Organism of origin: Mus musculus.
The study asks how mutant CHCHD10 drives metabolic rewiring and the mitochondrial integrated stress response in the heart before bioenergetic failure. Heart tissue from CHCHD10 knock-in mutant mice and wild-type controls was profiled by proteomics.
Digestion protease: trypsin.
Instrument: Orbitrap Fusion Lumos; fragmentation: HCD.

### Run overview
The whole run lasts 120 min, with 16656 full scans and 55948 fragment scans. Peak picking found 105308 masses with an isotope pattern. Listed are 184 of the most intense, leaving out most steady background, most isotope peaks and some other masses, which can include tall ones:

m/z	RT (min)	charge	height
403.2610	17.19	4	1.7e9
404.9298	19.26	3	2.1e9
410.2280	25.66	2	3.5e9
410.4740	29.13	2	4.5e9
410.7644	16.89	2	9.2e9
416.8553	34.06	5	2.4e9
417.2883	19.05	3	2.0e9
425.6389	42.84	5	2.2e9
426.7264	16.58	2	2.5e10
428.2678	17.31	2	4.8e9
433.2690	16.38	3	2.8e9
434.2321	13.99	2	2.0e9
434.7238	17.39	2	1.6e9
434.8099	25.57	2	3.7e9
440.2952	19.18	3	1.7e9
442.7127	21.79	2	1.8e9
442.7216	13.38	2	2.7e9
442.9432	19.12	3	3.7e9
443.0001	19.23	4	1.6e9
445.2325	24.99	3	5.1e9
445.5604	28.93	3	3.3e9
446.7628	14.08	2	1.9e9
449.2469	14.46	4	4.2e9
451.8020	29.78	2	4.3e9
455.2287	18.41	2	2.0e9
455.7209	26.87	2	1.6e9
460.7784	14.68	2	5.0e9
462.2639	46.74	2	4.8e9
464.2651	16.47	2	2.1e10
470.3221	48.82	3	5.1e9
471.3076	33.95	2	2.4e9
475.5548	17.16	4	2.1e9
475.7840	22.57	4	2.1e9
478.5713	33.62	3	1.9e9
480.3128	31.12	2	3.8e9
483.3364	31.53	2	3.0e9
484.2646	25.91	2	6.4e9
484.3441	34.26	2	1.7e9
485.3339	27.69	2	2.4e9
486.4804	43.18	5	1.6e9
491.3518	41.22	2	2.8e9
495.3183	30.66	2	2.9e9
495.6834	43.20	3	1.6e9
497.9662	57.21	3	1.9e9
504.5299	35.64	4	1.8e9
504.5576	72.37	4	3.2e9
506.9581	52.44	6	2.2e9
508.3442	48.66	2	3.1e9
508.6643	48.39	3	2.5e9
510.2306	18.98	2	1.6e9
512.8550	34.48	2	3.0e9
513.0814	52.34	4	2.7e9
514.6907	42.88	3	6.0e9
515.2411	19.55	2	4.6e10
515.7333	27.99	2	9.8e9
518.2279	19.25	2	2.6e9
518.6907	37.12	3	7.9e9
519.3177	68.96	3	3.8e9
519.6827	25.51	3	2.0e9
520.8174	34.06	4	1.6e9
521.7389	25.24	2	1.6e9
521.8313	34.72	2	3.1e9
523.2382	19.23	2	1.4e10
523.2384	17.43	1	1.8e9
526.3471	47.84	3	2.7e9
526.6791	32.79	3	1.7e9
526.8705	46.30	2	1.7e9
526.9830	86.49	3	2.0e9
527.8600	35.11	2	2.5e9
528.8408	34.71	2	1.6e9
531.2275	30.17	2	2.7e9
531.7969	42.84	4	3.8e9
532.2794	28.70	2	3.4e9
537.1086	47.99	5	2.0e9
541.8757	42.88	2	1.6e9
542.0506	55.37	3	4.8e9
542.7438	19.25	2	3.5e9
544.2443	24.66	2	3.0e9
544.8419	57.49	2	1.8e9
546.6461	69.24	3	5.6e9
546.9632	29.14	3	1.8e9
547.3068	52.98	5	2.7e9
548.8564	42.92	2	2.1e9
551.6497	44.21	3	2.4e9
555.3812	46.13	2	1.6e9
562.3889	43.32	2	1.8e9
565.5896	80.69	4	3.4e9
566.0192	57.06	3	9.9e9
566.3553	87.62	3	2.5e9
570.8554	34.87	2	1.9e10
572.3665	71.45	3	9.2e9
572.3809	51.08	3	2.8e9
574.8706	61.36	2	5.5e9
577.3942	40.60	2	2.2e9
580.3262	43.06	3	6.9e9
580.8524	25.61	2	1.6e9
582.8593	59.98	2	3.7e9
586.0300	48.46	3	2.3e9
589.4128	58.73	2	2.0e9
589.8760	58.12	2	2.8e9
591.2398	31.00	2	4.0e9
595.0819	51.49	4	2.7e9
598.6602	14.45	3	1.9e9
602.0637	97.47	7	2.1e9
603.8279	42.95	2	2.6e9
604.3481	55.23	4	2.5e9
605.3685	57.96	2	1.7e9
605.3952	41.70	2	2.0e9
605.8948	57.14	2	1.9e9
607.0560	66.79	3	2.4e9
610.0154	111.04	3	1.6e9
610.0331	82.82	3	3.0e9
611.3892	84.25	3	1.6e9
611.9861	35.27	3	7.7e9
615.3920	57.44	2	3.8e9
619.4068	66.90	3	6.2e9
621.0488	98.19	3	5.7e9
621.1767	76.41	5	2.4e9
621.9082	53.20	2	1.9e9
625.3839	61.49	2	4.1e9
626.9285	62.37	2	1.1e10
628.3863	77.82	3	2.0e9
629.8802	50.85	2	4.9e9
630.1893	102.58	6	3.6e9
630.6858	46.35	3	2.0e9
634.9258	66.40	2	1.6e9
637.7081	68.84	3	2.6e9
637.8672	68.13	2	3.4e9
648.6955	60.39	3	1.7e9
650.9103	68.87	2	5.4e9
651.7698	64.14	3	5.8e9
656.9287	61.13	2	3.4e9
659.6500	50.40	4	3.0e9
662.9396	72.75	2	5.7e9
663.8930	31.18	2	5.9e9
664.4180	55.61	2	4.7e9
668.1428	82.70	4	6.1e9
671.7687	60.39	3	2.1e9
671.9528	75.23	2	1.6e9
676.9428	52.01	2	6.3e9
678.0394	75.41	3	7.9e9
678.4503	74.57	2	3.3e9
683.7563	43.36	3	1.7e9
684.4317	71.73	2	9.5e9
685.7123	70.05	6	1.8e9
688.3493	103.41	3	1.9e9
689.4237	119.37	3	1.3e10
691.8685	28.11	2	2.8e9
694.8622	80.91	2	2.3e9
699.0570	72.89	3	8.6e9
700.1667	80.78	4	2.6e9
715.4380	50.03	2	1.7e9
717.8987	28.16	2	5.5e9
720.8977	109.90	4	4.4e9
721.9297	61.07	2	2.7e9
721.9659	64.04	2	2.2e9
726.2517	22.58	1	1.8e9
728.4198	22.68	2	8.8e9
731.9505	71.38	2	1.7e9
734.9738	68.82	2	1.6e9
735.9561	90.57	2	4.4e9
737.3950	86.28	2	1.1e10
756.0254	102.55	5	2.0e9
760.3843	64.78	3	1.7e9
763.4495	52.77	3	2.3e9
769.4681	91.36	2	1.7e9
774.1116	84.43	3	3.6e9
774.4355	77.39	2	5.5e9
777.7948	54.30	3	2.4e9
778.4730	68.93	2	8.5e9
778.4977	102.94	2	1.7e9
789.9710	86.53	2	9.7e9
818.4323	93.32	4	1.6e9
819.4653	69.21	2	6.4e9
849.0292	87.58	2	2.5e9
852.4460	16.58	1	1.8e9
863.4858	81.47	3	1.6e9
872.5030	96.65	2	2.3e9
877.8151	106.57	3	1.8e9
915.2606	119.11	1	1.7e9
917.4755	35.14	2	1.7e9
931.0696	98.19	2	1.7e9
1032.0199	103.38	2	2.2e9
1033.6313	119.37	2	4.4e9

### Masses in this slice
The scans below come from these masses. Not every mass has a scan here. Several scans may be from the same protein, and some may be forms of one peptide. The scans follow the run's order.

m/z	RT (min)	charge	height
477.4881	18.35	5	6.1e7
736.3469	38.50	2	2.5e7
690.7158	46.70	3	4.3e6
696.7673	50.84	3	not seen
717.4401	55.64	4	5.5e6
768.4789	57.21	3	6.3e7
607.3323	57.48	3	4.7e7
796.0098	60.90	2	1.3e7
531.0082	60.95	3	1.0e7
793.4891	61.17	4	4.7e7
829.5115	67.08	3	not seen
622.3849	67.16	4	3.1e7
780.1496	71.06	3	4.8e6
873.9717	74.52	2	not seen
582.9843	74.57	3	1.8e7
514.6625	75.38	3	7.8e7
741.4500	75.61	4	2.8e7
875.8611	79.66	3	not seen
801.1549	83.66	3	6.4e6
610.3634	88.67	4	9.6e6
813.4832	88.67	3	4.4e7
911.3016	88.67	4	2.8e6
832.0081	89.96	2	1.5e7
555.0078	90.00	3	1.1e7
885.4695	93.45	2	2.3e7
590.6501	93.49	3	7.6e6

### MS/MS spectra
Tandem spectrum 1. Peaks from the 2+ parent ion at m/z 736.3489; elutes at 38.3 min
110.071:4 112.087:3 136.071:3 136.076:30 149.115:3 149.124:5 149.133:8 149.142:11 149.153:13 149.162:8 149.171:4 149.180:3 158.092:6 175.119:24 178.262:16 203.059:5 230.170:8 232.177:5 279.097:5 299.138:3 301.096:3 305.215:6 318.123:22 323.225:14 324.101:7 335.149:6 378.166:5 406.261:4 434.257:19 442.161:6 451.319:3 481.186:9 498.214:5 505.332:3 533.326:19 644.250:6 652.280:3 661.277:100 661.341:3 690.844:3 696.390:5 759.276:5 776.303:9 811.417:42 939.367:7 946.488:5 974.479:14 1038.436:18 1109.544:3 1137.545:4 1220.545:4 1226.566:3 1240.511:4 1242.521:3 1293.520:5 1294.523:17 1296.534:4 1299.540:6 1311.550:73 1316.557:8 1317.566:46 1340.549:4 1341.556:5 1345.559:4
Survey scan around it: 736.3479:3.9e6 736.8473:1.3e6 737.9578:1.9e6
Sequence: (+304.21)-EVYDYYC(+57.02)R
Assignment confidence: 99%
Source protein: Titin (Ttn, A2ASS6)
Ion assignments: 175.119 (y1) | 335.149 (y2) | 498.214 (y3) | 661.277 (y4) | 776.303 (y5) | 939.367 (y6) | 1038.436 (y7) | 434.257 (b1) | 533.326 (b2) | 696.390 (b3) | 811.417 (b4) | 974.479 (b5) | 1137.545 (b6) | 158.092 (y1-NH3) | 318.123 (y2-NH3) | 481.186 (y3-NH3) | 644.250 (y4-NH3) | 759.276 (y5-NH3) | 406.261 (a1) | 505.332 (a2) | 946.488 (a5) | 1109.544 (a6) | 279.097 (int(YD)) | 324.101 (int(YC(+57.02))) | 378.166 (int(VYD)) | 442.161 (int(YDY)) | 112.087 (imm. R-NH3) | 136.076 (imm. Y) | 305.215 (whole tag)

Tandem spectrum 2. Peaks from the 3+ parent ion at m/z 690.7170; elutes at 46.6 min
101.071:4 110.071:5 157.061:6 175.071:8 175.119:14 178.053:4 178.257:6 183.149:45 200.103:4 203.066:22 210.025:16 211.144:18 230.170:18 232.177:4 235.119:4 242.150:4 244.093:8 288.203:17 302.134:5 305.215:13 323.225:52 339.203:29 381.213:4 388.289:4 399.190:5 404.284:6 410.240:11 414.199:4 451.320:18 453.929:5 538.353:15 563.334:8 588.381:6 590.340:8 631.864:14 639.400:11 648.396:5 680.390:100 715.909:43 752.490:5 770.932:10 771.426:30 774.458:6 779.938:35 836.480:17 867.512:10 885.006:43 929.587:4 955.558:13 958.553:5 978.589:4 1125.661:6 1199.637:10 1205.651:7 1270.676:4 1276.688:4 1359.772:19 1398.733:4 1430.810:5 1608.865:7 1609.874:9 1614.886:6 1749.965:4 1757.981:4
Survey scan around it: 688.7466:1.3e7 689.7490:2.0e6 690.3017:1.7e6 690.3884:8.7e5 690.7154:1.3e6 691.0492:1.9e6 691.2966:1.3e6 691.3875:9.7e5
Sequence: SDVPIQAPHFK(+304.21)EELR
Assignment confidence: 99%
Source protein: Titin (Ttn, A2ASS6)
Ion assignments: 175.119 (y1) | 288.203 (y2) | 978.589 (y5) | 1125.661 (y6) | 563.334 (y6²⁺) | 631.864 (y7²⁺) | 1359.772 (y8) | 680.390 (y8²⁺) | 1430.810 (y9) | 715.909 (y9²⁺) | 779.938 (y10²⁺) | 836.480 (y11²⁺) | 885.006 (y12²⁺) | 590.340 (y12³⁺) | 203.066 (b2) | 302.134 (b3) | 399.190 (b4) | 770.932 (y10-H2O²⁺) | 771.426 (y10-NH3²⁺) | 175.071 (a2) | 183.149 (int(PI-CO)) | 200.103 (int(QA)) | 211.144 (int(PI)) | 235.119 (int(PH)) | 242.150 (int(IQ)) | 339.203 (int(PIQ)) | 410.240 (int(PIQA)) | 101.071 (imm. Q) | 110.071 (imm. H) | 305.215 (whole tag)

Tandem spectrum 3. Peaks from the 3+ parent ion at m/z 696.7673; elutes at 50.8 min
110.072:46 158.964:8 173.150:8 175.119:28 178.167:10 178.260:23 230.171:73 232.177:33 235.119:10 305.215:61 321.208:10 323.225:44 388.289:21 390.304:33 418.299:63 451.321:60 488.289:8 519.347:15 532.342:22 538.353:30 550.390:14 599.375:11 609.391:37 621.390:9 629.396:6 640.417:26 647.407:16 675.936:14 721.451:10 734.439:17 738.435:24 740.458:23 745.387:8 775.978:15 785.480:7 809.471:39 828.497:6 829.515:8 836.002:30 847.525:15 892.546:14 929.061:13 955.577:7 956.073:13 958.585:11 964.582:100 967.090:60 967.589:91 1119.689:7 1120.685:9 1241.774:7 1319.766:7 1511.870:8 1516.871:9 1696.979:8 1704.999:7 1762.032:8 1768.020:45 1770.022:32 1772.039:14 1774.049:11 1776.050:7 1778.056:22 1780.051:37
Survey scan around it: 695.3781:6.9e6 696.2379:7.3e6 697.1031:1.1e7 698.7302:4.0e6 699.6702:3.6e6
Sequence: (+304.21)-ITQSLK(+304.21)AEASK(+304.21)
Assignment confidence: 99%
Source protein: Titin (Ttn, A2ASS6)
Ion assignments: 451.321 (y1) | 538.353 (y2) | 609.391 (y3) | 738.435 (y4) | 809.471 (y5) | 1241.774 (y6) | 621.390 (y6²⁺) | 721.451 (y8²⁺) | 785.480 (y9²⁺) | 836.002 (y10²⁺) | 418.299 (b1) | 519.347 (b2) | 647.407 (b3) | 734.439 (b4) | 847.525 (b5) | 640.417 (b6²⁺) | 675.936 (b7²⁺) | 740.458 (b8²⁺) | 775.978 (b9²⁺) | 629.396 (b3-H2O) | 829.515 (b5-H2O) | 390.304 (a1) | 305.215 (whole tag)

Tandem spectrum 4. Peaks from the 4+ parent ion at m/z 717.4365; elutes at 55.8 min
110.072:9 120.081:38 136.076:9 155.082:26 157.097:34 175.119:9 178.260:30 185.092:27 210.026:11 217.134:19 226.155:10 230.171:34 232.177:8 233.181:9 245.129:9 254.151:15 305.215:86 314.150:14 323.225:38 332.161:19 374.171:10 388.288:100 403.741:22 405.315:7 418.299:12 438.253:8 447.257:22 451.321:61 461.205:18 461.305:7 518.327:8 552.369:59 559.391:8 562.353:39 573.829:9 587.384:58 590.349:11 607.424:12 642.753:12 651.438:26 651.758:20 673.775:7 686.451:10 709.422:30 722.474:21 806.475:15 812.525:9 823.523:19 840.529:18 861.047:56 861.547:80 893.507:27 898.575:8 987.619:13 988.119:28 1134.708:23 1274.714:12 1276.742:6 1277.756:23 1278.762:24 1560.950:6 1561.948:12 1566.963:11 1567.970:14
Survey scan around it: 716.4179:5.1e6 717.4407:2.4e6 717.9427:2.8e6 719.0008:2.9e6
Sequence: SPFEK(+304.21)PGVPGK(+304.21)PTITAVTK(+304.21)
Assignment confidence: 99%
Source protein: Titin (Ttn, A2ASS6)
Ion assignments: 451.321 (y1) | 552.369 (y2) | 651.438 (y3) | 722.474 (y4) | 823.523 (y5) | 1134.708 (y8) | 812.525 (y10²⁺) | 861.047 (y11²⁺) | 987.619 (y14²⁺) | 185.092 (b2) | 332.161 (b3) | 461.205 (b4) | 893.507 (b5) | 447.257 (b5²⁺) | 573.829 (b8²⁺) | 314.150 (b3-H2O) | 438.253 (b5-H2O²⁺) | 157.097 (a2) | 254.151 (int(PGV)) | 374.171 (int(PFE)) | 587.384 (int(K(+304.21)PG)) | 686.451 (int(K(+304.21)PGV)) | 709.422 (int(FEK(+304.21))) | 806.475 (int(PFEK(+304.21))) | 840.529 (int(PGVPGK(+304.21))) | 898.575 (int(PGK(+304.21)PTI)) | 120.081 (imm. F) | 305.215 (whole tag) | 861.547 (y11²⁺+i) | 988.119 (y14²⁺+i)

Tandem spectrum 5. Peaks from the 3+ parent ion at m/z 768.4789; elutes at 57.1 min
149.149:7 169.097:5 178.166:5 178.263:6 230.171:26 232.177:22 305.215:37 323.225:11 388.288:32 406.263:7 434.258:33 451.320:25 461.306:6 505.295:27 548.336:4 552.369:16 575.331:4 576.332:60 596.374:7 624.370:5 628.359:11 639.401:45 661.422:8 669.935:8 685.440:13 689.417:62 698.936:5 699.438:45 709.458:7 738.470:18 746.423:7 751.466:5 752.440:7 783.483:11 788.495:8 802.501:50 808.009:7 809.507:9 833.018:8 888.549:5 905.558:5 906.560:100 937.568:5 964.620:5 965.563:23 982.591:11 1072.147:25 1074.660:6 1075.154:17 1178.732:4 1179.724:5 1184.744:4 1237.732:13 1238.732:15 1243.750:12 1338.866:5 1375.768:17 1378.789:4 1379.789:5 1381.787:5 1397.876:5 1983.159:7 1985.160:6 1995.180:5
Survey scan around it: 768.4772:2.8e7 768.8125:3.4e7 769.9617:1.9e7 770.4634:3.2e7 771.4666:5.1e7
Sequence: (+304.21)-EAAILYK(+304.21)PAVSTK(+304.21)
Assignment confidence: 99%
Source protein: Titin (Ttn, A2ASS6)
Ion assignments: 451.320 (y1) | 552.369 (y2) | 639.401 (y3) | 738.470 (y4) | 809.507 (y5) | 906.560 (y6) | 1338.866 (y7) | 669.935 (y7²⁺) | 751.466 (y8²⁺) | 808.009 (y9²⁺) | 434.258 (b1) | 505.295 (b2) | 576.332 (b3) | 689.417 (b4) | 802.501 (b5) | 965.563 (b6) | 1397.876 (b7) | 699.438 (b7²⁺) | 783.483 (b9²⁺) | 833.018 (b10²⁺) | 888.549 (y6-H2O) | 661.422 (y7-NH3²⁺) | 406.263 (a1) | 548.336 (a3) | 937.568 (a6) | 169.097 (int(PA)) | 596.374 (int(YK(+304.21))) | 709.458 (int(LYK(+304.21))) | 305.215 (whole tag)

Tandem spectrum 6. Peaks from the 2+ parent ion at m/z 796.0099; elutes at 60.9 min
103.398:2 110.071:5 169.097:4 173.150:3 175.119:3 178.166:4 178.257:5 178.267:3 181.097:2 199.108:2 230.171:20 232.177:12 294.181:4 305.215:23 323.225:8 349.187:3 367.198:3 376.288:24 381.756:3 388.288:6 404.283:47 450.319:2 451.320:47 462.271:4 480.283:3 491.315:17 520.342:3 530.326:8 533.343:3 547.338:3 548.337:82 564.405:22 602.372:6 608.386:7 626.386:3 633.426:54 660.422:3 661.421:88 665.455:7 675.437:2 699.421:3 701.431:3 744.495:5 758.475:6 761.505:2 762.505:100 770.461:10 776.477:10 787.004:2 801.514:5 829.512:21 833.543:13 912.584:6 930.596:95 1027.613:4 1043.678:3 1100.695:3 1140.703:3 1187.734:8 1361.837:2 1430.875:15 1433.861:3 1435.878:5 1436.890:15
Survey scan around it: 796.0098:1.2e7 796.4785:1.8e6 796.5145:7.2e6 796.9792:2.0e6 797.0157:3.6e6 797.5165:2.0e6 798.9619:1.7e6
Sequence: (+304.21)-VSGIPAPTLK(+304.21)
Assignment confidence: 99%
Source protein: Titin (Ttn, A2ASS6)
Ion assignments: 451.320 (y1) | 564.405 (y2) | 665.455 (y3) | 762.505 (y4) | 833.543 (y5) | 930.596 (y6) | 1043.678 (y7) | 1100.695 (y8) | 1187.734 (y9) | 404.283 (b1) | 491.315 (b2) | 548.337 (b3) | 661.421 (b4) | 758.475 (b5) | 829.512 (b6) | 1027.613 (b8) | 1140.703 (b9) | 744.495 (y4-H2O) | 912.584 (y6-H2O) | 530.326 (b3-H2O) | 376.288 (a1) | 520.342 (a3) | 633.426 (a4) | 801.514 (a6) | 787.004 (p-H2O²⁺) | 169.097 (int(PA)) | 181.097 (int(PT-H2O)) | 199.108 (int(PT)) | 367.198 (int(PAPT)) | 480.283 (int(PAPTL)) | 305.215 (whole tag)

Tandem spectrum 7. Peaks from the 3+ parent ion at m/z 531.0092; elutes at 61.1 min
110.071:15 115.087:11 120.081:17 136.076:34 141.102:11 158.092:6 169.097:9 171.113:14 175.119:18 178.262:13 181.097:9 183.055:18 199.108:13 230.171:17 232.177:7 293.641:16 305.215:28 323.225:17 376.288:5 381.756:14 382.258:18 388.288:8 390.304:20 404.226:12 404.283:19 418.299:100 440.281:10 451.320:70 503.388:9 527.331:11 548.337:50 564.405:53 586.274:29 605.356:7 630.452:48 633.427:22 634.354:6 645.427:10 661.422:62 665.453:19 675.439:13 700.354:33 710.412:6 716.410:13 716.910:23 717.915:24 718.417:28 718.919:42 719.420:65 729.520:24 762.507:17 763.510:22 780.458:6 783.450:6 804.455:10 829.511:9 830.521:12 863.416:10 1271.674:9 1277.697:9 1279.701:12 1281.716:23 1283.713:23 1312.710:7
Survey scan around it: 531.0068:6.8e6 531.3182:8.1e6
Same neutral mass as scan 6, at another charge and at about the same time. Shared peaks include that scan's b1, b3, b4, b6, y1, y2, y3 and y4.
Sequence: (+304.21)-VSGIPAPTLK(+304.21)
Assignment confidence: 99%
Source protein: Titin (Ttn, A2ASS6)
Ion assignments: 451.320 (y1) | 564.405 (y2) | 665.453 (y3) | 762.507 (y4) | 381.756 (y4²⁺) | 404.283 (b1) | 548.337 (b3) | 661.422 (b4) | 829.511 (b6) | 376.288 (a1) | 633.427 (a4) | 305.215 (whole tag)

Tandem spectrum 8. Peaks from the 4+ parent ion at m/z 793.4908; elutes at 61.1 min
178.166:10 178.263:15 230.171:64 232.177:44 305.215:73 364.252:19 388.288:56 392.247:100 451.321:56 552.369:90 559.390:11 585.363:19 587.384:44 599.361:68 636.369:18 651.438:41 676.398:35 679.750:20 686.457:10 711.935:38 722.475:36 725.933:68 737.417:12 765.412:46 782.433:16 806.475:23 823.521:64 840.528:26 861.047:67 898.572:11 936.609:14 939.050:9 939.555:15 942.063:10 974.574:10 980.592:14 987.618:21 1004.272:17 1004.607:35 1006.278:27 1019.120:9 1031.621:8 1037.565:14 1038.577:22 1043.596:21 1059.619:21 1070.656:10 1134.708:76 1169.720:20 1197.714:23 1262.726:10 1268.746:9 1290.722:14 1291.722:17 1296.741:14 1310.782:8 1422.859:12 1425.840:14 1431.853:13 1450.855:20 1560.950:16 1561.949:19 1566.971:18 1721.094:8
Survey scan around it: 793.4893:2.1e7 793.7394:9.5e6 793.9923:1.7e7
Against scan 4, the neutral mass is about 304.22 Da heavier. Recurring here: that scan's y1, y2, y3, y4, y5, y8, y11²⁺ and y14²⁺. Moved by the same mass, divided by the ion's charge: scan 4's b3 to 636.369, b4 to 765.412, b5 to 1197.714, b5²⁺ to 599.361, b8²⁺ to 725.933.
Sequence: (+304.21)-SPFEK(+304.21)PGVPGK(+304.21)PTITAVTK(+304.21)
Assignment confidence: 99%
Source protein: Titin (Ttn, A2ASS6)
Ion assignments: 451.321 (y1) | 552.369 (y2) | 651.438 (y3) | 722.475 (y4) | 823.521 (y5) | 936.609 (y6) | 1134.708 (y8) | 1721.094 (y11) | 861.047 (y11²⁺) | 987.618 (y14²⁺) | 392.247 (b1) | 636.369 (b3) | 765.412 (b4) | 1197.714 (b5) | 599.361 (b5²⁺) | 676.398 (b7²⁺) | 1450.855 (b8) | 725.933 (b8²⁺) | 1019.120 (b11²⁺) | 679.750 (b11³⁺) | 364.252 (a1) | 737.417 (a4) | 1169.720 (a5) | 1422.859 (a8) | 587.384 (int(K(+304.21)PG)) | 686.457 (int(K(+304.21)PGV)) | 806.475 (int(PFEK(+304.21))) | 840.528 (int(PGVPGK(+304.21))) | 898.572 (int(PGK(+304.21)PTI)) | 305.215 (whole tag)

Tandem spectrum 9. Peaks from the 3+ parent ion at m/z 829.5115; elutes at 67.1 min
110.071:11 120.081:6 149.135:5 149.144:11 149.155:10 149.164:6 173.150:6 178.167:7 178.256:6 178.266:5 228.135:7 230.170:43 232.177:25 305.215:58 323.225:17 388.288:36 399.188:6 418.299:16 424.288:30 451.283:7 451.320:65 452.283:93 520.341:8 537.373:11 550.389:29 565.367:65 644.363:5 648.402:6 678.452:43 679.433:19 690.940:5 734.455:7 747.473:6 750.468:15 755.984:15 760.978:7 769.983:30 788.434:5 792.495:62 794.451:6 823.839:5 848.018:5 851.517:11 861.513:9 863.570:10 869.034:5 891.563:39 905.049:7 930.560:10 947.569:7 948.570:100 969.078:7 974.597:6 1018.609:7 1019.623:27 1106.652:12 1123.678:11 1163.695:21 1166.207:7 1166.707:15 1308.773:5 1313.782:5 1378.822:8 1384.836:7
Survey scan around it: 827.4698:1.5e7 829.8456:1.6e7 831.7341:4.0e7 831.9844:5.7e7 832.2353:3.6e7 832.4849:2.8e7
Sequence: (+304.21)-FILNVQSK(+304.21)PTAEVK(+304.21)
Assignment confidence: 99%
Source protein: Titin (Ttn, A2ASS6)
Ion assignments: 451.320 (y1) | 550.389 (y2) | 679.433 (y3) | 750.468 (y4) | 851.517 (y5) | 948.570 (y6) | 690.940 (y7²⁺) | 734.455 (y8²⁺) | 848.018 (y10²⁺) | 905.049 (y11²⁺) | 452.283 (b1) | 565.367 (b2) | 678.452 (b3) | 792.495 (b4) | 891.563 (b5) | 1019.623 (b6) | 1106.652 (b7) | 769.983 (b8²⁺) | 869.034 (b10²⁺) | 969.078 (b12²⁺) | 1018.609 (b13²⁺) | 930.560 (y6-H2O) | 760.978 (b8-H2O²⁺) | 424.288 (a1) | 537.373 (a2) | 863.570 (a5) | 823.839 (p-NH3³⁺) | 228.135 (int(LN)) | 399.188 (int(PTAE)) | 520.341 (int(SK(+304.21))) | 648.402 (int(QSK(+304.21))) | 747.473 (int(VQSK(+304.21))) | 120.081 (imm. F) | 305.215 (whole tag)

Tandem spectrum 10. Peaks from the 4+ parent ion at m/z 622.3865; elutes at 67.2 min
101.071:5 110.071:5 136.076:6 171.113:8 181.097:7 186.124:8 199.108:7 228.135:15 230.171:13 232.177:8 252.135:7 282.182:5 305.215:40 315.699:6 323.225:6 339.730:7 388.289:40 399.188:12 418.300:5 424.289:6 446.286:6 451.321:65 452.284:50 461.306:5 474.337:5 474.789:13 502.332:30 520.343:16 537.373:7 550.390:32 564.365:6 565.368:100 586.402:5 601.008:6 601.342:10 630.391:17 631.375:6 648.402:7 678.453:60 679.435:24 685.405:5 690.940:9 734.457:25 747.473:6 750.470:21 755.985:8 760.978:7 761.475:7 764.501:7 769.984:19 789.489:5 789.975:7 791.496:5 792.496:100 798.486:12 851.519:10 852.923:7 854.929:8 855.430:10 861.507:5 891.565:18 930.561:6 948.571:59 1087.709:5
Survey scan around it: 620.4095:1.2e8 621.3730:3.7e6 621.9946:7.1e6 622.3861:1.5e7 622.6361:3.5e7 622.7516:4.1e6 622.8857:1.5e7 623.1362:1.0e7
Same neutral mass as scan 9, in a different charge state and at about the same time. Recurring here: that scan's y1, y2, y3, y4, y5, y6, y7²⁺ and y8²⁺.
Sequence: (+304.21)-FILNVQSK(+304.21)PTAEVK(+304.21)
Assignment confidence: 99%
Source protein: Titin (Ttn, A2ASS6)
Ion assignments: 451.321 (y1) | 550.390 (y2) | 679.435 (y3) | 750.470 (y4) | 851.519 (y5) | 948.571 (y6) | 474.789 (y6²⁺) | 690.940 (y7²⁺) | 734.457 (y8²⁺) | 798.486 (y9²⁺) | 452.284 (b1) | 565.368 (b2) | 678.453 (b3) | 792.496 (b4) | 891.565 (b5) | 769.984 (b8²⁺) | 930.561 (y6-H2O) | 789.489 (y9-H2O²⁺) | 789.975 (y9-NH3²⁺) | 760.978 (b8-H2O²⁺) | 761.475 (b8-NH3²⁺) | 424.289 (a1) | 537.373 (a2) | 764.501 (a4) | 171.113 (int(PT-CO)) | 181.097 (int(PT-H2O)) | 199.108 (int(PT)) | 228.135 (int(LN)) | 399.188 (int(PTAE)) | 502.332 (int(SK(+304.21)-H2O)) | 520.343 (int(SK(+304.21))) | 630.391 (int(QSK(+304.21)-H2O)) | 648.402 (int(QSK(+304.21))) | 747.473 (int(VQSK(+304.21))) | 101.071 (imm. Q) | 305.215 (whole tag)

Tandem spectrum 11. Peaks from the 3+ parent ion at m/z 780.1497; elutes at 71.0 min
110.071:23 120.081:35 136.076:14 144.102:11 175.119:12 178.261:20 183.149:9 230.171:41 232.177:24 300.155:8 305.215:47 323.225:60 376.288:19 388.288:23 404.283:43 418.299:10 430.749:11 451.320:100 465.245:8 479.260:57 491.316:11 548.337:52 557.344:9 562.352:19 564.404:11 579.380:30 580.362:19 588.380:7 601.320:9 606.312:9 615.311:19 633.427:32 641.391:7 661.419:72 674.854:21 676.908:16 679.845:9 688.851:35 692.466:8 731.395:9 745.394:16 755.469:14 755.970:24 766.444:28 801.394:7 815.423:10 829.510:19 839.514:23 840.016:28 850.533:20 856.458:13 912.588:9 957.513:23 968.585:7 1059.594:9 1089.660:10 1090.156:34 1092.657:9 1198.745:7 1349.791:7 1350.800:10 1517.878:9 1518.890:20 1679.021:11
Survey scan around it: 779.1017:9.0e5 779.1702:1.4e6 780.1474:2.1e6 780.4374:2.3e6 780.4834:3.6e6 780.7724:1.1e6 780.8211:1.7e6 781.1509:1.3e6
Against scan 7, this peptide measures about 747.42 Da heavier. The peaks in common include that scan's b1, b3, b4, b6 and y1. Shifted by that mass, divided by the ion's charge: that scan's y4²⁺ to 755.469 (y7²⁺ here).
Sequence: (+304.21)-VSGIPAPTLK(+304.21)WEK(+304.21)
Assignment confidence: 99%
Source protein: Titin (Ttn, A2ASS6)
Ion assignments: 451.320 (y1) | 580.362 (y2) | 766.444 (y3) | 1198.745 (y4) | 755.469 (y7²⁺) | 839.514 (y9²⁺) | 404.283 (b1) | 491.316 (b2) | 548.337 (b3) | 661.419 (b4) | 829.510 (b6) | 562.352 (y2-H2O) | 376.288 (a1) | 633.427 (a4) | 912.588 (int(PAPTLK(+304.21))) | 305.215 (whole tag) | 755.970 (y7²⁺+i) | 840.016 (y9²⁺+i)

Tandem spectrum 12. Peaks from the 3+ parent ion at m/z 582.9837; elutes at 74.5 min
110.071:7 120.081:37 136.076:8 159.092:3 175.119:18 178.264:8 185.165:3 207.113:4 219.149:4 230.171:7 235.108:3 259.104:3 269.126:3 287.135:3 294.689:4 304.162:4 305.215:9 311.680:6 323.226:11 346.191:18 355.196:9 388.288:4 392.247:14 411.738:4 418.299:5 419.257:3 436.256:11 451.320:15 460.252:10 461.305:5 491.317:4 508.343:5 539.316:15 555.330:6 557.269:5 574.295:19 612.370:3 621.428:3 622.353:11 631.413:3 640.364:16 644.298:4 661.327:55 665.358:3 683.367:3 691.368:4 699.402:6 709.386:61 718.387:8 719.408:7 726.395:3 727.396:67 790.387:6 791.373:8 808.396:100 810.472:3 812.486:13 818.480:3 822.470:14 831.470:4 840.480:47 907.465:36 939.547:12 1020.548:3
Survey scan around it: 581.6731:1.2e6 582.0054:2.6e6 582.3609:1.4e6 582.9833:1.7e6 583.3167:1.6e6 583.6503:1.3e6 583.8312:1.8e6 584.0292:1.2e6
Sequence: (+304.21)-SFTSLVFSNGVER
Assignment confidence: 99%
Source protein: Titin (Ttn, A2ASS6)
Ion assignments: 175.119 (y1) | 304.162 (y2) | 460.252 (y4) | 574.295 (y5) | 661.327 (y6) | 808.396 (y7) | 907.465 (y8) | 1020.548 (y9) | 392.247 (b1) | 539.316 (b2) | 640.364 (b3) | 727.396 (b4) | 840.480 (b5) | 939.547 (b6) | 287.135 (y2-NH3) | 557.269 (y5-NH3) | 644.298 (y6-NH3) | 790.387 (y7-H2O) | 791.373 (y7-NH3) | 622.353 (b3-H2O) | 709.386 (b4-H2O) | 822.470 (b5-H2O) | 612.370 (a3) | 699.402 (a4) | 812.486 (a5) | 207.113 (int(FS-CO)) | 235.108 (int(FS)) | 259.104 (int(SNG)) | 120.081 (imm. F) | 305.215 (whole tag)

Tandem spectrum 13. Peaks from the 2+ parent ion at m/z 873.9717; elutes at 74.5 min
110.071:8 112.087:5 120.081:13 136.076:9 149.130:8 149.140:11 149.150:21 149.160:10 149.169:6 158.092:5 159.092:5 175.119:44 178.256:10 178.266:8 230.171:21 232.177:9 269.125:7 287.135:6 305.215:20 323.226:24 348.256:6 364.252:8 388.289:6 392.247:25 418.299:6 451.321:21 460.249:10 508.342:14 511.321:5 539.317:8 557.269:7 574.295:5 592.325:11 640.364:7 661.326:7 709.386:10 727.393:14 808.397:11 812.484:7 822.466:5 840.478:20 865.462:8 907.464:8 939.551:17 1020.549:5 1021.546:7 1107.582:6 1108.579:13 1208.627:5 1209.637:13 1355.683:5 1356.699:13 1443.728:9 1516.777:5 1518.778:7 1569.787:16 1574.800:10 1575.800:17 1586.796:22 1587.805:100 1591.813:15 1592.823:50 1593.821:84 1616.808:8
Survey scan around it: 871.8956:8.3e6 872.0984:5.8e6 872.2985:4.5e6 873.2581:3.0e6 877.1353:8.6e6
Same neutral mass as scan 12, at another charge and at about the same time. Shared peaks include scan 12's b6, y1, y4, y5, y6, y7, y8 and y9.
Sequence: (+304.21)-SFTSLVFSNGVER
Assignment confidence: 99%
Source protein: Titin (Ttn, A2ASS6)
Ion assignments: 175.119 (y1) | 460.249 (y4) | 574.295 (y5) | 661.326 (y6) | 808.397 (y7) | 907.464 (y8) | 1020.549 (y9) | 1107.582 (y10) | 1208.627 (y11) | 1355.683 (y12) | 392.247 (b1) | 539.317 (b2) | 640.364 (b3) | 727.393 (b4) | 840.478 (b5) | 939.551 (b6) | 158.092 (y1-NH3) | 287.135 (y2-NH3) | 557.269 (y5-NH3) | 709.386 (b4-H2O) | 822.466 (b5-H2O) | 364.252 (a1) | 511.321 (a2) | 812.484 (a5) | 865.462 (p-NH3²⁺) | 112.087 (imm. R-NH3) | 120.081 (imm. F) | 305.215 (whole tag)

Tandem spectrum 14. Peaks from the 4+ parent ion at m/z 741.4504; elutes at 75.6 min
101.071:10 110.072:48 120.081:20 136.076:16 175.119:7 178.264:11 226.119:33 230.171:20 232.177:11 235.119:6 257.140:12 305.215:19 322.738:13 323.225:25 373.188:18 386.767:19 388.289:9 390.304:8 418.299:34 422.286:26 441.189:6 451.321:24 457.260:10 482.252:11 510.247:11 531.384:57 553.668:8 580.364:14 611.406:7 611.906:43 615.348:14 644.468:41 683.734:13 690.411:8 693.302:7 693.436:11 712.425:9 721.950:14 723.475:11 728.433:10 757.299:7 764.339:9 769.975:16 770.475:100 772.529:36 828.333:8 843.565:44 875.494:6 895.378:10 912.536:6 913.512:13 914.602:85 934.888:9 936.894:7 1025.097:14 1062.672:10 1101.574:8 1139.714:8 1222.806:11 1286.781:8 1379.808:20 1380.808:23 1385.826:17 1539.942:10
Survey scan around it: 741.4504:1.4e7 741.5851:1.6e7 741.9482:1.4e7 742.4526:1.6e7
Sequence: (+304.21)-LLLQAAPQFHPGYPLK(+304.21)EK(+304.21)
Assignment confidence: 99%
Source protein: Titin (Ttn, A2ASS6)
Ion assignments: 451.321 (y1) | 580.364 (y2) | 1222.806 (y5) | 611.906 (y5²⁺) | 693.436 (y6²⁺) | 721.950 (y7²⁺) | 1539.942 (y8) | 770.475 (y8²⁺) | 912.536 (y10²⁺) | 1025.097 (y12²⁺) | 683.734 (y12³⁺) | 418.299 (b1) | 531.384 (b2) | 644.468 (b3) | 772.529 (b4) | 843.565 (b5) | 914.602 (b6) | 1139.714 (b8) | 1286.781 (b9) | 712.425 (b10²⁺) | 390.304 (a1) | 226.119 (int(PQ)) | 235.119 (int(HP)) | 373.188 (int(PQF)) | 510.247 (int(PQFH)) | 101.071 (imm. Q) | 110.072 (imm. H) | 120.081 (imm. F) | 136.076 (imm. Y) | 305.215 (whole tag)

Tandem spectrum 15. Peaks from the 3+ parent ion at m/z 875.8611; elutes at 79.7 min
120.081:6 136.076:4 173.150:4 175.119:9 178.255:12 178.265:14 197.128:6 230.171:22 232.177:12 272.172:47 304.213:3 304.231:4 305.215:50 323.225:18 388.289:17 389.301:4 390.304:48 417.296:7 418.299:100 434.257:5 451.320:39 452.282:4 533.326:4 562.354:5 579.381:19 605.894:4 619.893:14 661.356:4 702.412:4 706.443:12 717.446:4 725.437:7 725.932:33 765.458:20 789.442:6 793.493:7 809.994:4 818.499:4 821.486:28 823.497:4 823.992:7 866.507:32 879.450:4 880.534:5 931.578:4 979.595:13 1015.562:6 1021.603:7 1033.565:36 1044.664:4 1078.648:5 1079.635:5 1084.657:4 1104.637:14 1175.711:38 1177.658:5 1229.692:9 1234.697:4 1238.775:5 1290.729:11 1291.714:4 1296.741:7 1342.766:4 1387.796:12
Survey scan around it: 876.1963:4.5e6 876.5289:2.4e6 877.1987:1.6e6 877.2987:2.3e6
Sequence: (+304.21)-IPFSGK(+304.21)PDPVITWQK(+304.21)
Assignment confidence: 99%
Source protein: Titin (Ttn, A2ASS6)
Ion assignments: 451.320 (y1) | 579.381 (y2) | 765.458 (y3) | 866.507 (y4) | 979.595 (y5) | 1175.711 (y7) | 1290.729 (y8) | 1387.796 (y9) | 1104.637 (y14²⁺) | 418.299 (b1) | 1238.775 (b6) | 619.893 (b6²⁺) | 725.932 (b8²⁺) | 823.992 (b10²⁺) | 880.534 (b11²⁺) | 562.354 (y2-NH3) | 390.304 (a1) | 197.128 (int(PV)) | 702.412 (int(GK(+304.21)PD)) | 821.486 (int(PFSGK(+304.21))) | 120.081 (imm. F) | 305.215 (whole tag)

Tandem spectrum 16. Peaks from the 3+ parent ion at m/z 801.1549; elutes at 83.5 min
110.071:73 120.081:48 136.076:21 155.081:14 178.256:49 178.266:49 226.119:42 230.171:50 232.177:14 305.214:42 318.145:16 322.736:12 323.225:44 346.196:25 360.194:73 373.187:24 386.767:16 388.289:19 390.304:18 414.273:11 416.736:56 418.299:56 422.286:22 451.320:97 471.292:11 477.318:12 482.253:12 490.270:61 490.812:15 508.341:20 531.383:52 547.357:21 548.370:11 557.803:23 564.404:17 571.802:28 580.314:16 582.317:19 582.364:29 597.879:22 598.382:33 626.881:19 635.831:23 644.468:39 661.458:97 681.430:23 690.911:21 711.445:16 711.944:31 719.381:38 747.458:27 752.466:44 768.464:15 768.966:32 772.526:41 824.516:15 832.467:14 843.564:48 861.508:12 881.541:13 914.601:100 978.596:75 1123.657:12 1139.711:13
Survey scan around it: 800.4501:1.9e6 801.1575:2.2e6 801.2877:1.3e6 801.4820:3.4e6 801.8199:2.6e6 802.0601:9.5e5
Compared with scan 14, this peptide measures about 561.33 Da lighter. The peaks in common include that scan's b1, b2, b3, b4, b5, b6, b8 and y1. Shifted by that mass: scan 14's y8 to 978.596 (y6 here).
Sequence: (+304.21)-LLLQAAPQFHPGYPLK(+304.21)
Assignment confidence: 90%
Source protein: Titin (Ttn, A2ASS6)
Ion assignments: 451.320 (y1) | 564.404 (y2) | 661.458 (y3) | 824.516 (y4) | 881.541 (y5) | 978.596 (y6) | 418.299 (b1) | 531.383 (b2) | 644.468 (b3) | 772.526 (b4) | 843.564 (b5) | 914.601 (b6) | 1139.711 (b8) | 390.304 (a1) | 318.145 (int(PGY)) | 373.187 (int(PQF)) | 110.071 (imm. H) | 120.081 (imm. F) | 136.076 (imm. Y) | 305.214 (whole tag)

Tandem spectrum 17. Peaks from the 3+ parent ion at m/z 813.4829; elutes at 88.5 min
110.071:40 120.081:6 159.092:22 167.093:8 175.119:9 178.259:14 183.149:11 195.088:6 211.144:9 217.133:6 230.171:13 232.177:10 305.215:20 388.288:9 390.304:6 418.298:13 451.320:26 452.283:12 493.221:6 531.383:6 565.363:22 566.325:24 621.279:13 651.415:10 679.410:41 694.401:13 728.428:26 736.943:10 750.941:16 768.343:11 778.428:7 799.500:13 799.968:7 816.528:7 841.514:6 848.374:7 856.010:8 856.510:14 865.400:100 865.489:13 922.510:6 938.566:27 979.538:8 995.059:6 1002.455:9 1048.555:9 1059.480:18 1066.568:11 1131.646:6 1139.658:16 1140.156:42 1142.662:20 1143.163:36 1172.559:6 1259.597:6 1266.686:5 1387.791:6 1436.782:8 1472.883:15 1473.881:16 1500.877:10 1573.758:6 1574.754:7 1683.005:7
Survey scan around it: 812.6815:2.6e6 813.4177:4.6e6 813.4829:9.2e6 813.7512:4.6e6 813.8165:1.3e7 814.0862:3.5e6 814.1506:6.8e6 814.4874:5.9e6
Sequence: (+304.21)-LLERPPEFTLPLYNK(+304.21)
Assignment confidence: 99%
Source protein: Titin (Ttn, A2ASS6)
Ion assignments: 451.320 (y1) | 565.363 (y2) | 728.428 (y3) | 841.514 (y4) | 938.566 (y5) | 418.298 (b1) | 531.383 (b2) | 816.528 (b4) | 1387.791 (b9) | 694.401 (b9²⁺) | 1500.877 (b10) | 750.941 (b10²⁺) | 856.010 (b12²⁺) | 799.500 (b4-NH3) | 390.304 (a1) | 1472.883 (a10) | 120.081 (imm. F) | 305.215 (whole tag) | 856.510 (b12²⁺+i) | 1473.881 (a10+i)

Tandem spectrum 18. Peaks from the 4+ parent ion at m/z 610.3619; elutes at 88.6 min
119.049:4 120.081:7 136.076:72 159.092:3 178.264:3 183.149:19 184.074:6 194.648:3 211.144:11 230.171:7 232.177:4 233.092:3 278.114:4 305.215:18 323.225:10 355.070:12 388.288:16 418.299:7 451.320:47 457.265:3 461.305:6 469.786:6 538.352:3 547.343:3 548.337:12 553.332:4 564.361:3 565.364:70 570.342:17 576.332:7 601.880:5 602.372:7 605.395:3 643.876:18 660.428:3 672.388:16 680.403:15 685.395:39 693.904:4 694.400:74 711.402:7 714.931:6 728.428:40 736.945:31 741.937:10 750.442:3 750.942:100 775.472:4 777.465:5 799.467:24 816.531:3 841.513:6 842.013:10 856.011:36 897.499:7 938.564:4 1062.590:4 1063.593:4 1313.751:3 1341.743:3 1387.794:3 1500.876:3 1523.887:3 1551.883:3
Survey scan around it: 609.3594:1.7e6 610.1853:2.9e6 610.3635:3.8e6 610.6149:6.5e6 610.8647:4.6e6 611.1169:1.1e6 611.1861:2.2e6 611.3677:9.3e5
Same neutral mass as scan 17, at another charge and at about the same time. Recurring here: that scan's b10, b10²⁺, b12²⁺, y1, y2, y3, y4 and y5.
Sequence: (+304.21)-LLERPPEFTLPLYNK(+304.21)
Assignment confidence: 99%
Source protein: Titin (Ttn, A2ASS6)
Ion assignments: 451.320 (y1) | 565.364 (y2) | 728.428 (y3) | 841.513 (y4) | 938.564 (y5) | 469.786 (y5²⁺) | 418.299 (b1) | 660.428 (b3) | 816.531 (b4) | 570.342 (b7²⁺) | 643.876 (b8²⁺) | 1387.794 (b9) | 694.400 (b9²⁺) | 1500.876 (b10) | 750.942 (b10²⁺) | 799.467 (b11²⁺) | 856.011 (b12²⁺) | 548.337 (y2-NH3) | 711.402 (y3-NH3) | 685.395 (b9-H2O²⁺) | 741.937 (b10-H2O²⁺) | 183.149 (int(LP-CO)) | 211.144 (int(LP)) | 278.114 (int(YN)) | 120.081 (imm. F) | 136.076 (imm. Y) | 305.215 (whole tag)

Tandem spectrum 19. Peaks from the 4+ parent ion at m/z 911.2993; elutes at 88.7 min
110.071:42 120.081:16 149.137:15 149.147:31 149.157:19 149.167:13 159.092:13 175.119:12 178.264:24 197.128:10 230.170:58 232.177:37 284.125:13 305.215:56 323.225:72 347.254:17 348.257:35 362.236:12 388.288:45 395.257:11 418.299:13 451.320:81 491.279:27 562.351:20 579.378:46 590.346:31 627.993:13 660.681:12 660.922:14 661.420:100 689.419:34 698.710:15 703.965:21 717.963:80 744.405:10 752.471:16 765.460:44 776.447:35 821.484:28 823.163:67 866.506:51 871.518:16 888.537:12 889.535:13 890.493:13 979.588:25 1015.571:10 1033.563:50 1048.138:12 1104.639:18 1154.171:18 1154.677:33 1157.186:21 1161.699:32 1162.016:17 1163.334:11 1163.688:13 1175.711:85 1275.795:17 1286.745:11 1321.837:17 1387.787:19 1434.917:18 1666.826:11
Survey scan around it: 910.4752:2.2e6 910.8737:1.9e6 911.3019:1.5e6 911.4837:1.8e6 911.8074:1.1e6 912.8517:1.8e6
Compared with scan 15, this peptide measures about 1016.61 Da heavier. Recurring here: scan 15's y1, y2, y3, y4, y5, y7, y9 and y14²⁺. Shifted by that mass: that scan's b1 to 1434.917 (b8 here).
Sequence: (+304.21)-GEVVSIK(+304.21)IPFSGK(+304.21)PDPVITWQK(+304.21)
Assignment confidence: 99%
Source protein: Titin (Ttn, A2ASS6)
Ion assignments: 451.320 (y1) | 579.378 (y2) | 765.460 (y3) | 866.506 (y4) | 979.588 (y5) | 1175.711 (y7) | 1387.787 (y9) | 1104.639 (y14²⁺) | 362.236 (b1) | 491.279 (b2) | 590.346 (b3) | 689.419 (b4) | 776.447 (b5) | 889.535 (b6) | 1321.837 (b7) | 661.420 (b7²⁺) | 1434.917 (b8) | 717.963 (b8²⁺) | 752.471 (b13³⁺) | 823.163 (b15³⁺) | 888.537 (b17³⁺) | 871.518 (b6-H2O) | 562.351 (a3) | 197.128 (int(PV)) | 821.484 (int(PFSGK(+304.21))) | 120.081 (imm. F) | 159.092 (imm. W) | 305.215 (whole tag)

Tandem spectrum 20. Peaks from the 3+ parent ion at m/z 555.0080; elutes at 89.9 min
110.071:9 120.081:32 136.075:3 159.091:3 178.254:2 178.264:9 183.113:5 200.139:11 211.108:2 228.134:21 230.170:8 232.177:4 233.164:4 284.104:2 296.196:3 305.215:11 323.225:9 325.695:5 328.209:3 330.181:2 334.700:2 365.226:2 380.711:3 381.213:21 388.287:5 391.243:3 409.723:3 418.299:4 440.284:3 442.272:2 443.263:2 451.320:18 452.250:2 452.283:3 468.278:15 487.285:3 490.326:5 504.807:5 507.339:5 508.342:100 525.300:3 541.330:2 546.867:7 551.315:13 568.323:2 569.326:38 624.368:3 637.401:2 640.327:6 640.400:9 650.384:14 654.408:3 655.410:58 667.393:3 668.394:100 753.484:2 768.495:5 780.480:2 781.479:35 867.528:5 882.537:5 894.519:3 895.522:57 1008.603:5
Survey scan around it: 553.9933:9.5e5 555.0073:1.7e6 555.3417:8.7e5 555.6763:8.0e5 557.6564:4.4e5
Sequence: (+304.21)-YTVINLFGK(+304.21)
Assignment confidence: 99%
Source protein: Titin (Ttn, A2ASS6)
Ion assignments: 451.320 (y1) | 508.342 (y2) | 655.410 (y3) | 328.209 (y3²⁺) | 768.495 (y4) | 882.537 (y5) | 468.278 (b1) | 569.326 (b2) | 668.394 (b3) | 781.479 (b4) | 895.522 (b5) | 1008.603 (b6) | 637.401 (y3-H2O) | 551.315 (b2-H2O) | 650.384 (b3-H2O) | 440.284 (a1) | 541.330 (a2) | 640.400 (a3) | 753.484 (a4) | 867.528 (a5) | 200.139 (int(IN-CO)) | 228.134 (int(IN)) | 120.081 (imm. F) | 136.075 (imm. Y) | 305.215 (whole tag)

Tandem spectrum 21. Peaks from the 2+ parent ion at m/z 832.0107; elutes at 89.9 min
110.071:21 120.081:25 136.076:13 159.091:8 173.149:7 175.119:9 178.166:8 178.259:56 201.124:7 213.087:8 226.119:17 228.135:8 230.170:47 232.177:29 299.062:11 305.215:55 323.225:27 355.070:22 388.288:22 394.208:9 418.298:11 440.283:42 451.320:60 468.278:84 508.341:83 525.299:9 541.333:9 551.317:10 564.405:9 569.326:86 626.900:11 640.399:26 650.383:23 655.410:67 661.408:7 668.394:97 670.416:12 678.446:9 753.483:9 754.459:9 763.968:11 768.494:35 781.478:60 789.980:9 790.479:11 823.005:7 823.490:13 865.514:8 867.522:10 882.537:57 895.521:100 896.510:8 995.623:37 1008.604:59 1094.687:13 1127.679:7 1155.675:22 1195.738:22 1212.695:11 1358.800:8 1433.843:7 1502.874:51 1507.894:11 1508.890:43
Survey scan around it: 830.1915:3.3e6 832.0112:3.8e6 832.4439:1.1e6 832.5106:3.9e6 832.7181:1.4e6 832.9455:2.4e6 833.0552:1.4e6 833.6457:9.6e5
The same neutral mass as scan 20, in a different charge state and at about the same time. Shared peaks include scan 20's b4, b5, b6, y1, y2, y3, y4 and y5.
Sequence: (+304.21)-YTVINLFGK(+304.21)
Assignment confidence: 99%
Source protein: Titin (Ttn, A2ASS6)
Ion assignments: 451.320 (y1) | 508.341 (y2) | 655.410 (y3) | 768.494 (y4) | 882.537 (y5) | 995.623 (y6) | 1094.687 (y7) | 1195.738 (y8) | 468.278 (b1) | 569.326 (b2) | 668.394 (b3) | 781.478 (b4) | 895.521 (b5) | 1008.604 (b6) | 1155.675 (b7) | 1212.695 (b8) | 865.514 (y5-NH3) | 551.317 (b2-H2O) | 650.383 (b3-H2O) | 440.283 (a1) | 541.333 (a2) | 640.399 (a3) | 753.483 (a4) | 867.522 (a5) | 1127.679 (a7) | 823.005 (p-H2O²⁺) | 823.490 (p-NH3²⁺) | 201.124 (int(TV)) | 228.135 (int(IN)) | 120.081 (imm. F) | 136.076 (imm. Y) | 305.215 (whole tag)

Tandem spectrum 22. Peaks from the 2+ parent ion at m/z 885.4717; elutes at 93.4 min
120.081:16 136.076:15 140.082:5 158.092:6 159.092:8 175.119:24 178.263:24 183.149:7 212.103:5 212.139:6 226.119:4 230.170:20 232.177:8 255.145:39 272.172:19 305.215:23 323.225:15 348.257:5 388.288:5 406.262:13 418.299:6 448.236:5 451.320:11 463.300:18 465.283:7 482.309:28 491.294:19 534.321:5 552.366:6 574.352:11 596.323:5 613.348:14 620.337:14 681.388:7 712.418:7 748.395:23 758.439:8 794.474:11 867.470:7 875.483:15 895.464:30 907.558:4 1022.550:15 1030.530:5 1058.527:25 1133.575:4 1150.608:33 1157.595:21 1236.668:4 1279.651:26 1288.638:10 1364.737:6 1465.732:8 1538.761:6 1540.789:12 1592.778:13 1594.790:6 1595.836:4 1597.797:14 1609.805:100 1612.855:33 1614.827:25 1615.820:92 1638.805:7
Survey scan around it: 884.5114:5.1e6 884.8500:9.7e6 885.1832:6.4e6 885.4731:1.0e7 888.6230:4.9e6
Sequence: (+304.21)-WEQFYVMPLPR
Assignment confidence: 99%
Source protein: Titin (Ttn, A2ASS6)
Ion assignments: 175.119 (y1) | 272.172 (y2) | 482.309 (y4) | 613.348 (y5) | 712.418 (y6) | 875.483 (y7) | 1022.550 (y8) | 1150.608 (y9) | 1279.651 (y10) | 491.294 (b1) | 620.337 (b2) | 748.395 (b3) | 895.464 (b4) | 1058.527 (b5) | 1157.595 (b6) | 1288.638 (b7) | 1595.836 (b10) | 158.092 (y1-NH3) | 255.145 (y2-NH3) | 465.283 (y4-NH3) | 596.323 (y5-NH3) | 1133.575 (y9-NH3) | 463.300 (a1) | 867.470 (a4) | 1030.530 (a5) | 120.081 (imm. F) | 136.076 (imm. Y) | 159.092 (imm. W) | 305.215 (whole tag)

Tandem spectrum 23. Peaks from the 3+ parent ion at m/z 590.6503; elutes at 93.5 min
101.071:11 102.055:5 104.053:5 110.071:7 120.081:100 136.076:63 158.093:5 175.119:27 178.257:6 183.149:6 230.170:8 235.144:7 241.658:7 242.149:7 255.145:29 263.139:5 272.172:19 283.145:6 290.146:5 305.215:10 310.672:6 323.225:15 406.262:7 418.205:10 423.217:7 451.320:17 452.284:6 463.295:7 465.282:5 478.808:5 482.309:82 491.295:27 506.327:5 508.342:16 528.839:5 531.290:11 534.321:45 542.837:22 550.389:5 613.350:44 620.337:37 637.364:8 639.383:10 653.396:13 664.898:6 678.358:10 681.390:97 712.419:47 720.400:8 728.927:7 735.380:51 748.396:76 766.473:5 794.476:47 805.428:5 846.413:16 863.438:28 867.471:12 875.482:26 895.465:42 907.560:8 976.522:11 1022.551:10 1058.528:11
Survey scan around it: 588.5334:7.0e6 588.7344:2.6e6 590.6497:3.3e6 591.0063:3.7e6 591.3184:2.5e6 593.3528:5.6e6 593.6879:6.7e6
The same neutral mass as scan 22, in a different charge state and at about the same time. Shared peaks include that scan's b5, y1, y2, y4, y5, y6, y7 and y8.
Sequence: (+304.21)-WEQFYVMPLPR
Assignment confidence: 99%
Source protein: Titin (Ttn, A2ASS6)
Ion assignments: 175.119 (y1) | 272.172 (y2) | 482.309 (y4) | 241.658 (y4²⁺) | 613.350 (y5) | 712.419 (y6) | 875.482 (y7) | 1022.551 (y8) | 491.295 (b1) | 620.337 (b2) | 748.396 (b3) | 895.465 (b4) | 1058.528 (b5) | 158.093 (y1-NH3) | 255.145 (y2-NH3) | 465.282 (y4-NH3) | 463.295 (a1) | 720.400 (a3) | 867.471 (a4) | 235.144 (int(YV-CO)) | 263.139 (int(YV)) | 101.071 (imm. Q) | 102.055 (imm. E) | 104.053 (imm. M) | 120.081 (imm. F) | 136.076 (imm. Y) | 305.215 (whole tag)

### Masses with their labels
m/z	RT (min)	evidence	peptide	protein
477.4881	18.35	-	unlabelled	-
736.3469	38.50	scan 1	(+304.21)-EVYDYYC(+57.02)R	Ttn
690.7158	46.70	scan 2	SDVPIQAPHFK(+304.21)EELR	Ttn
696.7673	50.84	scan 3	(+304.21)-ITQSLK(+304.21)AEASK(+304.21)	Ttn
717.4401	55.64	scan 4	SPFEK(+304.21)PGVPGK(+304.21)PTITAVTK(+304.21)	Ttn
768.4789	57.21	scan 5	(+304.21)-EAAILYK(+304.21)PAVSTK(+304.21)	Ttn
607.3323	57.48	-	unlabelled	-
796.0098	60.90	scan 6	(+304.21)-VSGIPAPTLK(+304.21)	Ttn
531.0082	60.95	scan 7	(+304.21)-VSGIPAPTLK(+304.21)	Ttn
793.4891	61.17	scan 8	(+304.21)-SPFEK(+304.21)PGVPGK(+304.21)PTITAVTK(+304.21)	Ttn
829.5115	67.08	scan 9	(+304.21)-FILNVQSK(+304.21)PTAEVK(+304.21)	Ttn
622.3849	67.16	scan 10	(+304.21)-FILNVQSK(+304.21)PTAEVK(+304.21)	Ttn
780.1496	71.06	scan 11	(+304.21)-VSGIPAPTLK(+304.21)WEK(+304.21)	Ttn
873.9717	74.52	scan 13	(+304.21)-SFTSLVFSNGVER	Ttn
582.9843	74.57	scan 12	(+304.21)-SFTSLVFSNGVER	Ttn
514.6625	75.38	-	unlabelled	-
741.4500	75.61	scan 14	(+304.21)-LLLQAAPQFHPGYPLK(+304.21)EK(+304.21)	Ttn
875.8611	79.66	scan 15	(+304.21)-IPFSGK(+304.21)PDPVITWQK(+304.21)	Ttn
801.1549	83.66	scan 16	(+304.21)-LLLQAAPQFHPGYPLK(+304.21)	Ttn
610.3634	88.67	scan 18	(+304.21)-LLERPPEFTLPLYNK(+304.21)	Ttn
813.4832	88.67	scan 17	(+304.21)-LLERPPEFTLPLYNK(+304.21)	Ttn
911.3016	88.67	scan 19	(+304.21)-GEVVSIK(+304.21)IPFSGK(+304.21)PDPVITWQK(+304.21)	Ttn
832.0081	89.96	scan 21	(+304.21)-YTVINLFGK(+304.21)	Ttn
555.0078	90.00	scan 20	(+304.21)-YTVINLFGK(+304.21)	Ttn
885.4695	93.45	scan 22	(+304.21)-WEQFYVMPLPR	Ttn
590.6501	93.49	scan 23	(+304.21)-WEQFYVMPLPR	Ttn

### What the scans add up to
- Scans 1, 2, 3, 4, 5, 6, 7, 8, 9, 10, 11, 12, 13, 14, 15, 16, 17, 18, 19, 20, 21, 22 and 23: 16 peptides of Titin (Ttn, A2ASS6). These scans cover residues 32409-32426, 32609-32627, 32710-32724, 32831-32852, 32870-32882, 32968-32976, 33452-33459, 33473-33487, 33606-33618, 33725-33737, 33820-33830, 34182-34195 and 34509-34519 of its 35213 residues.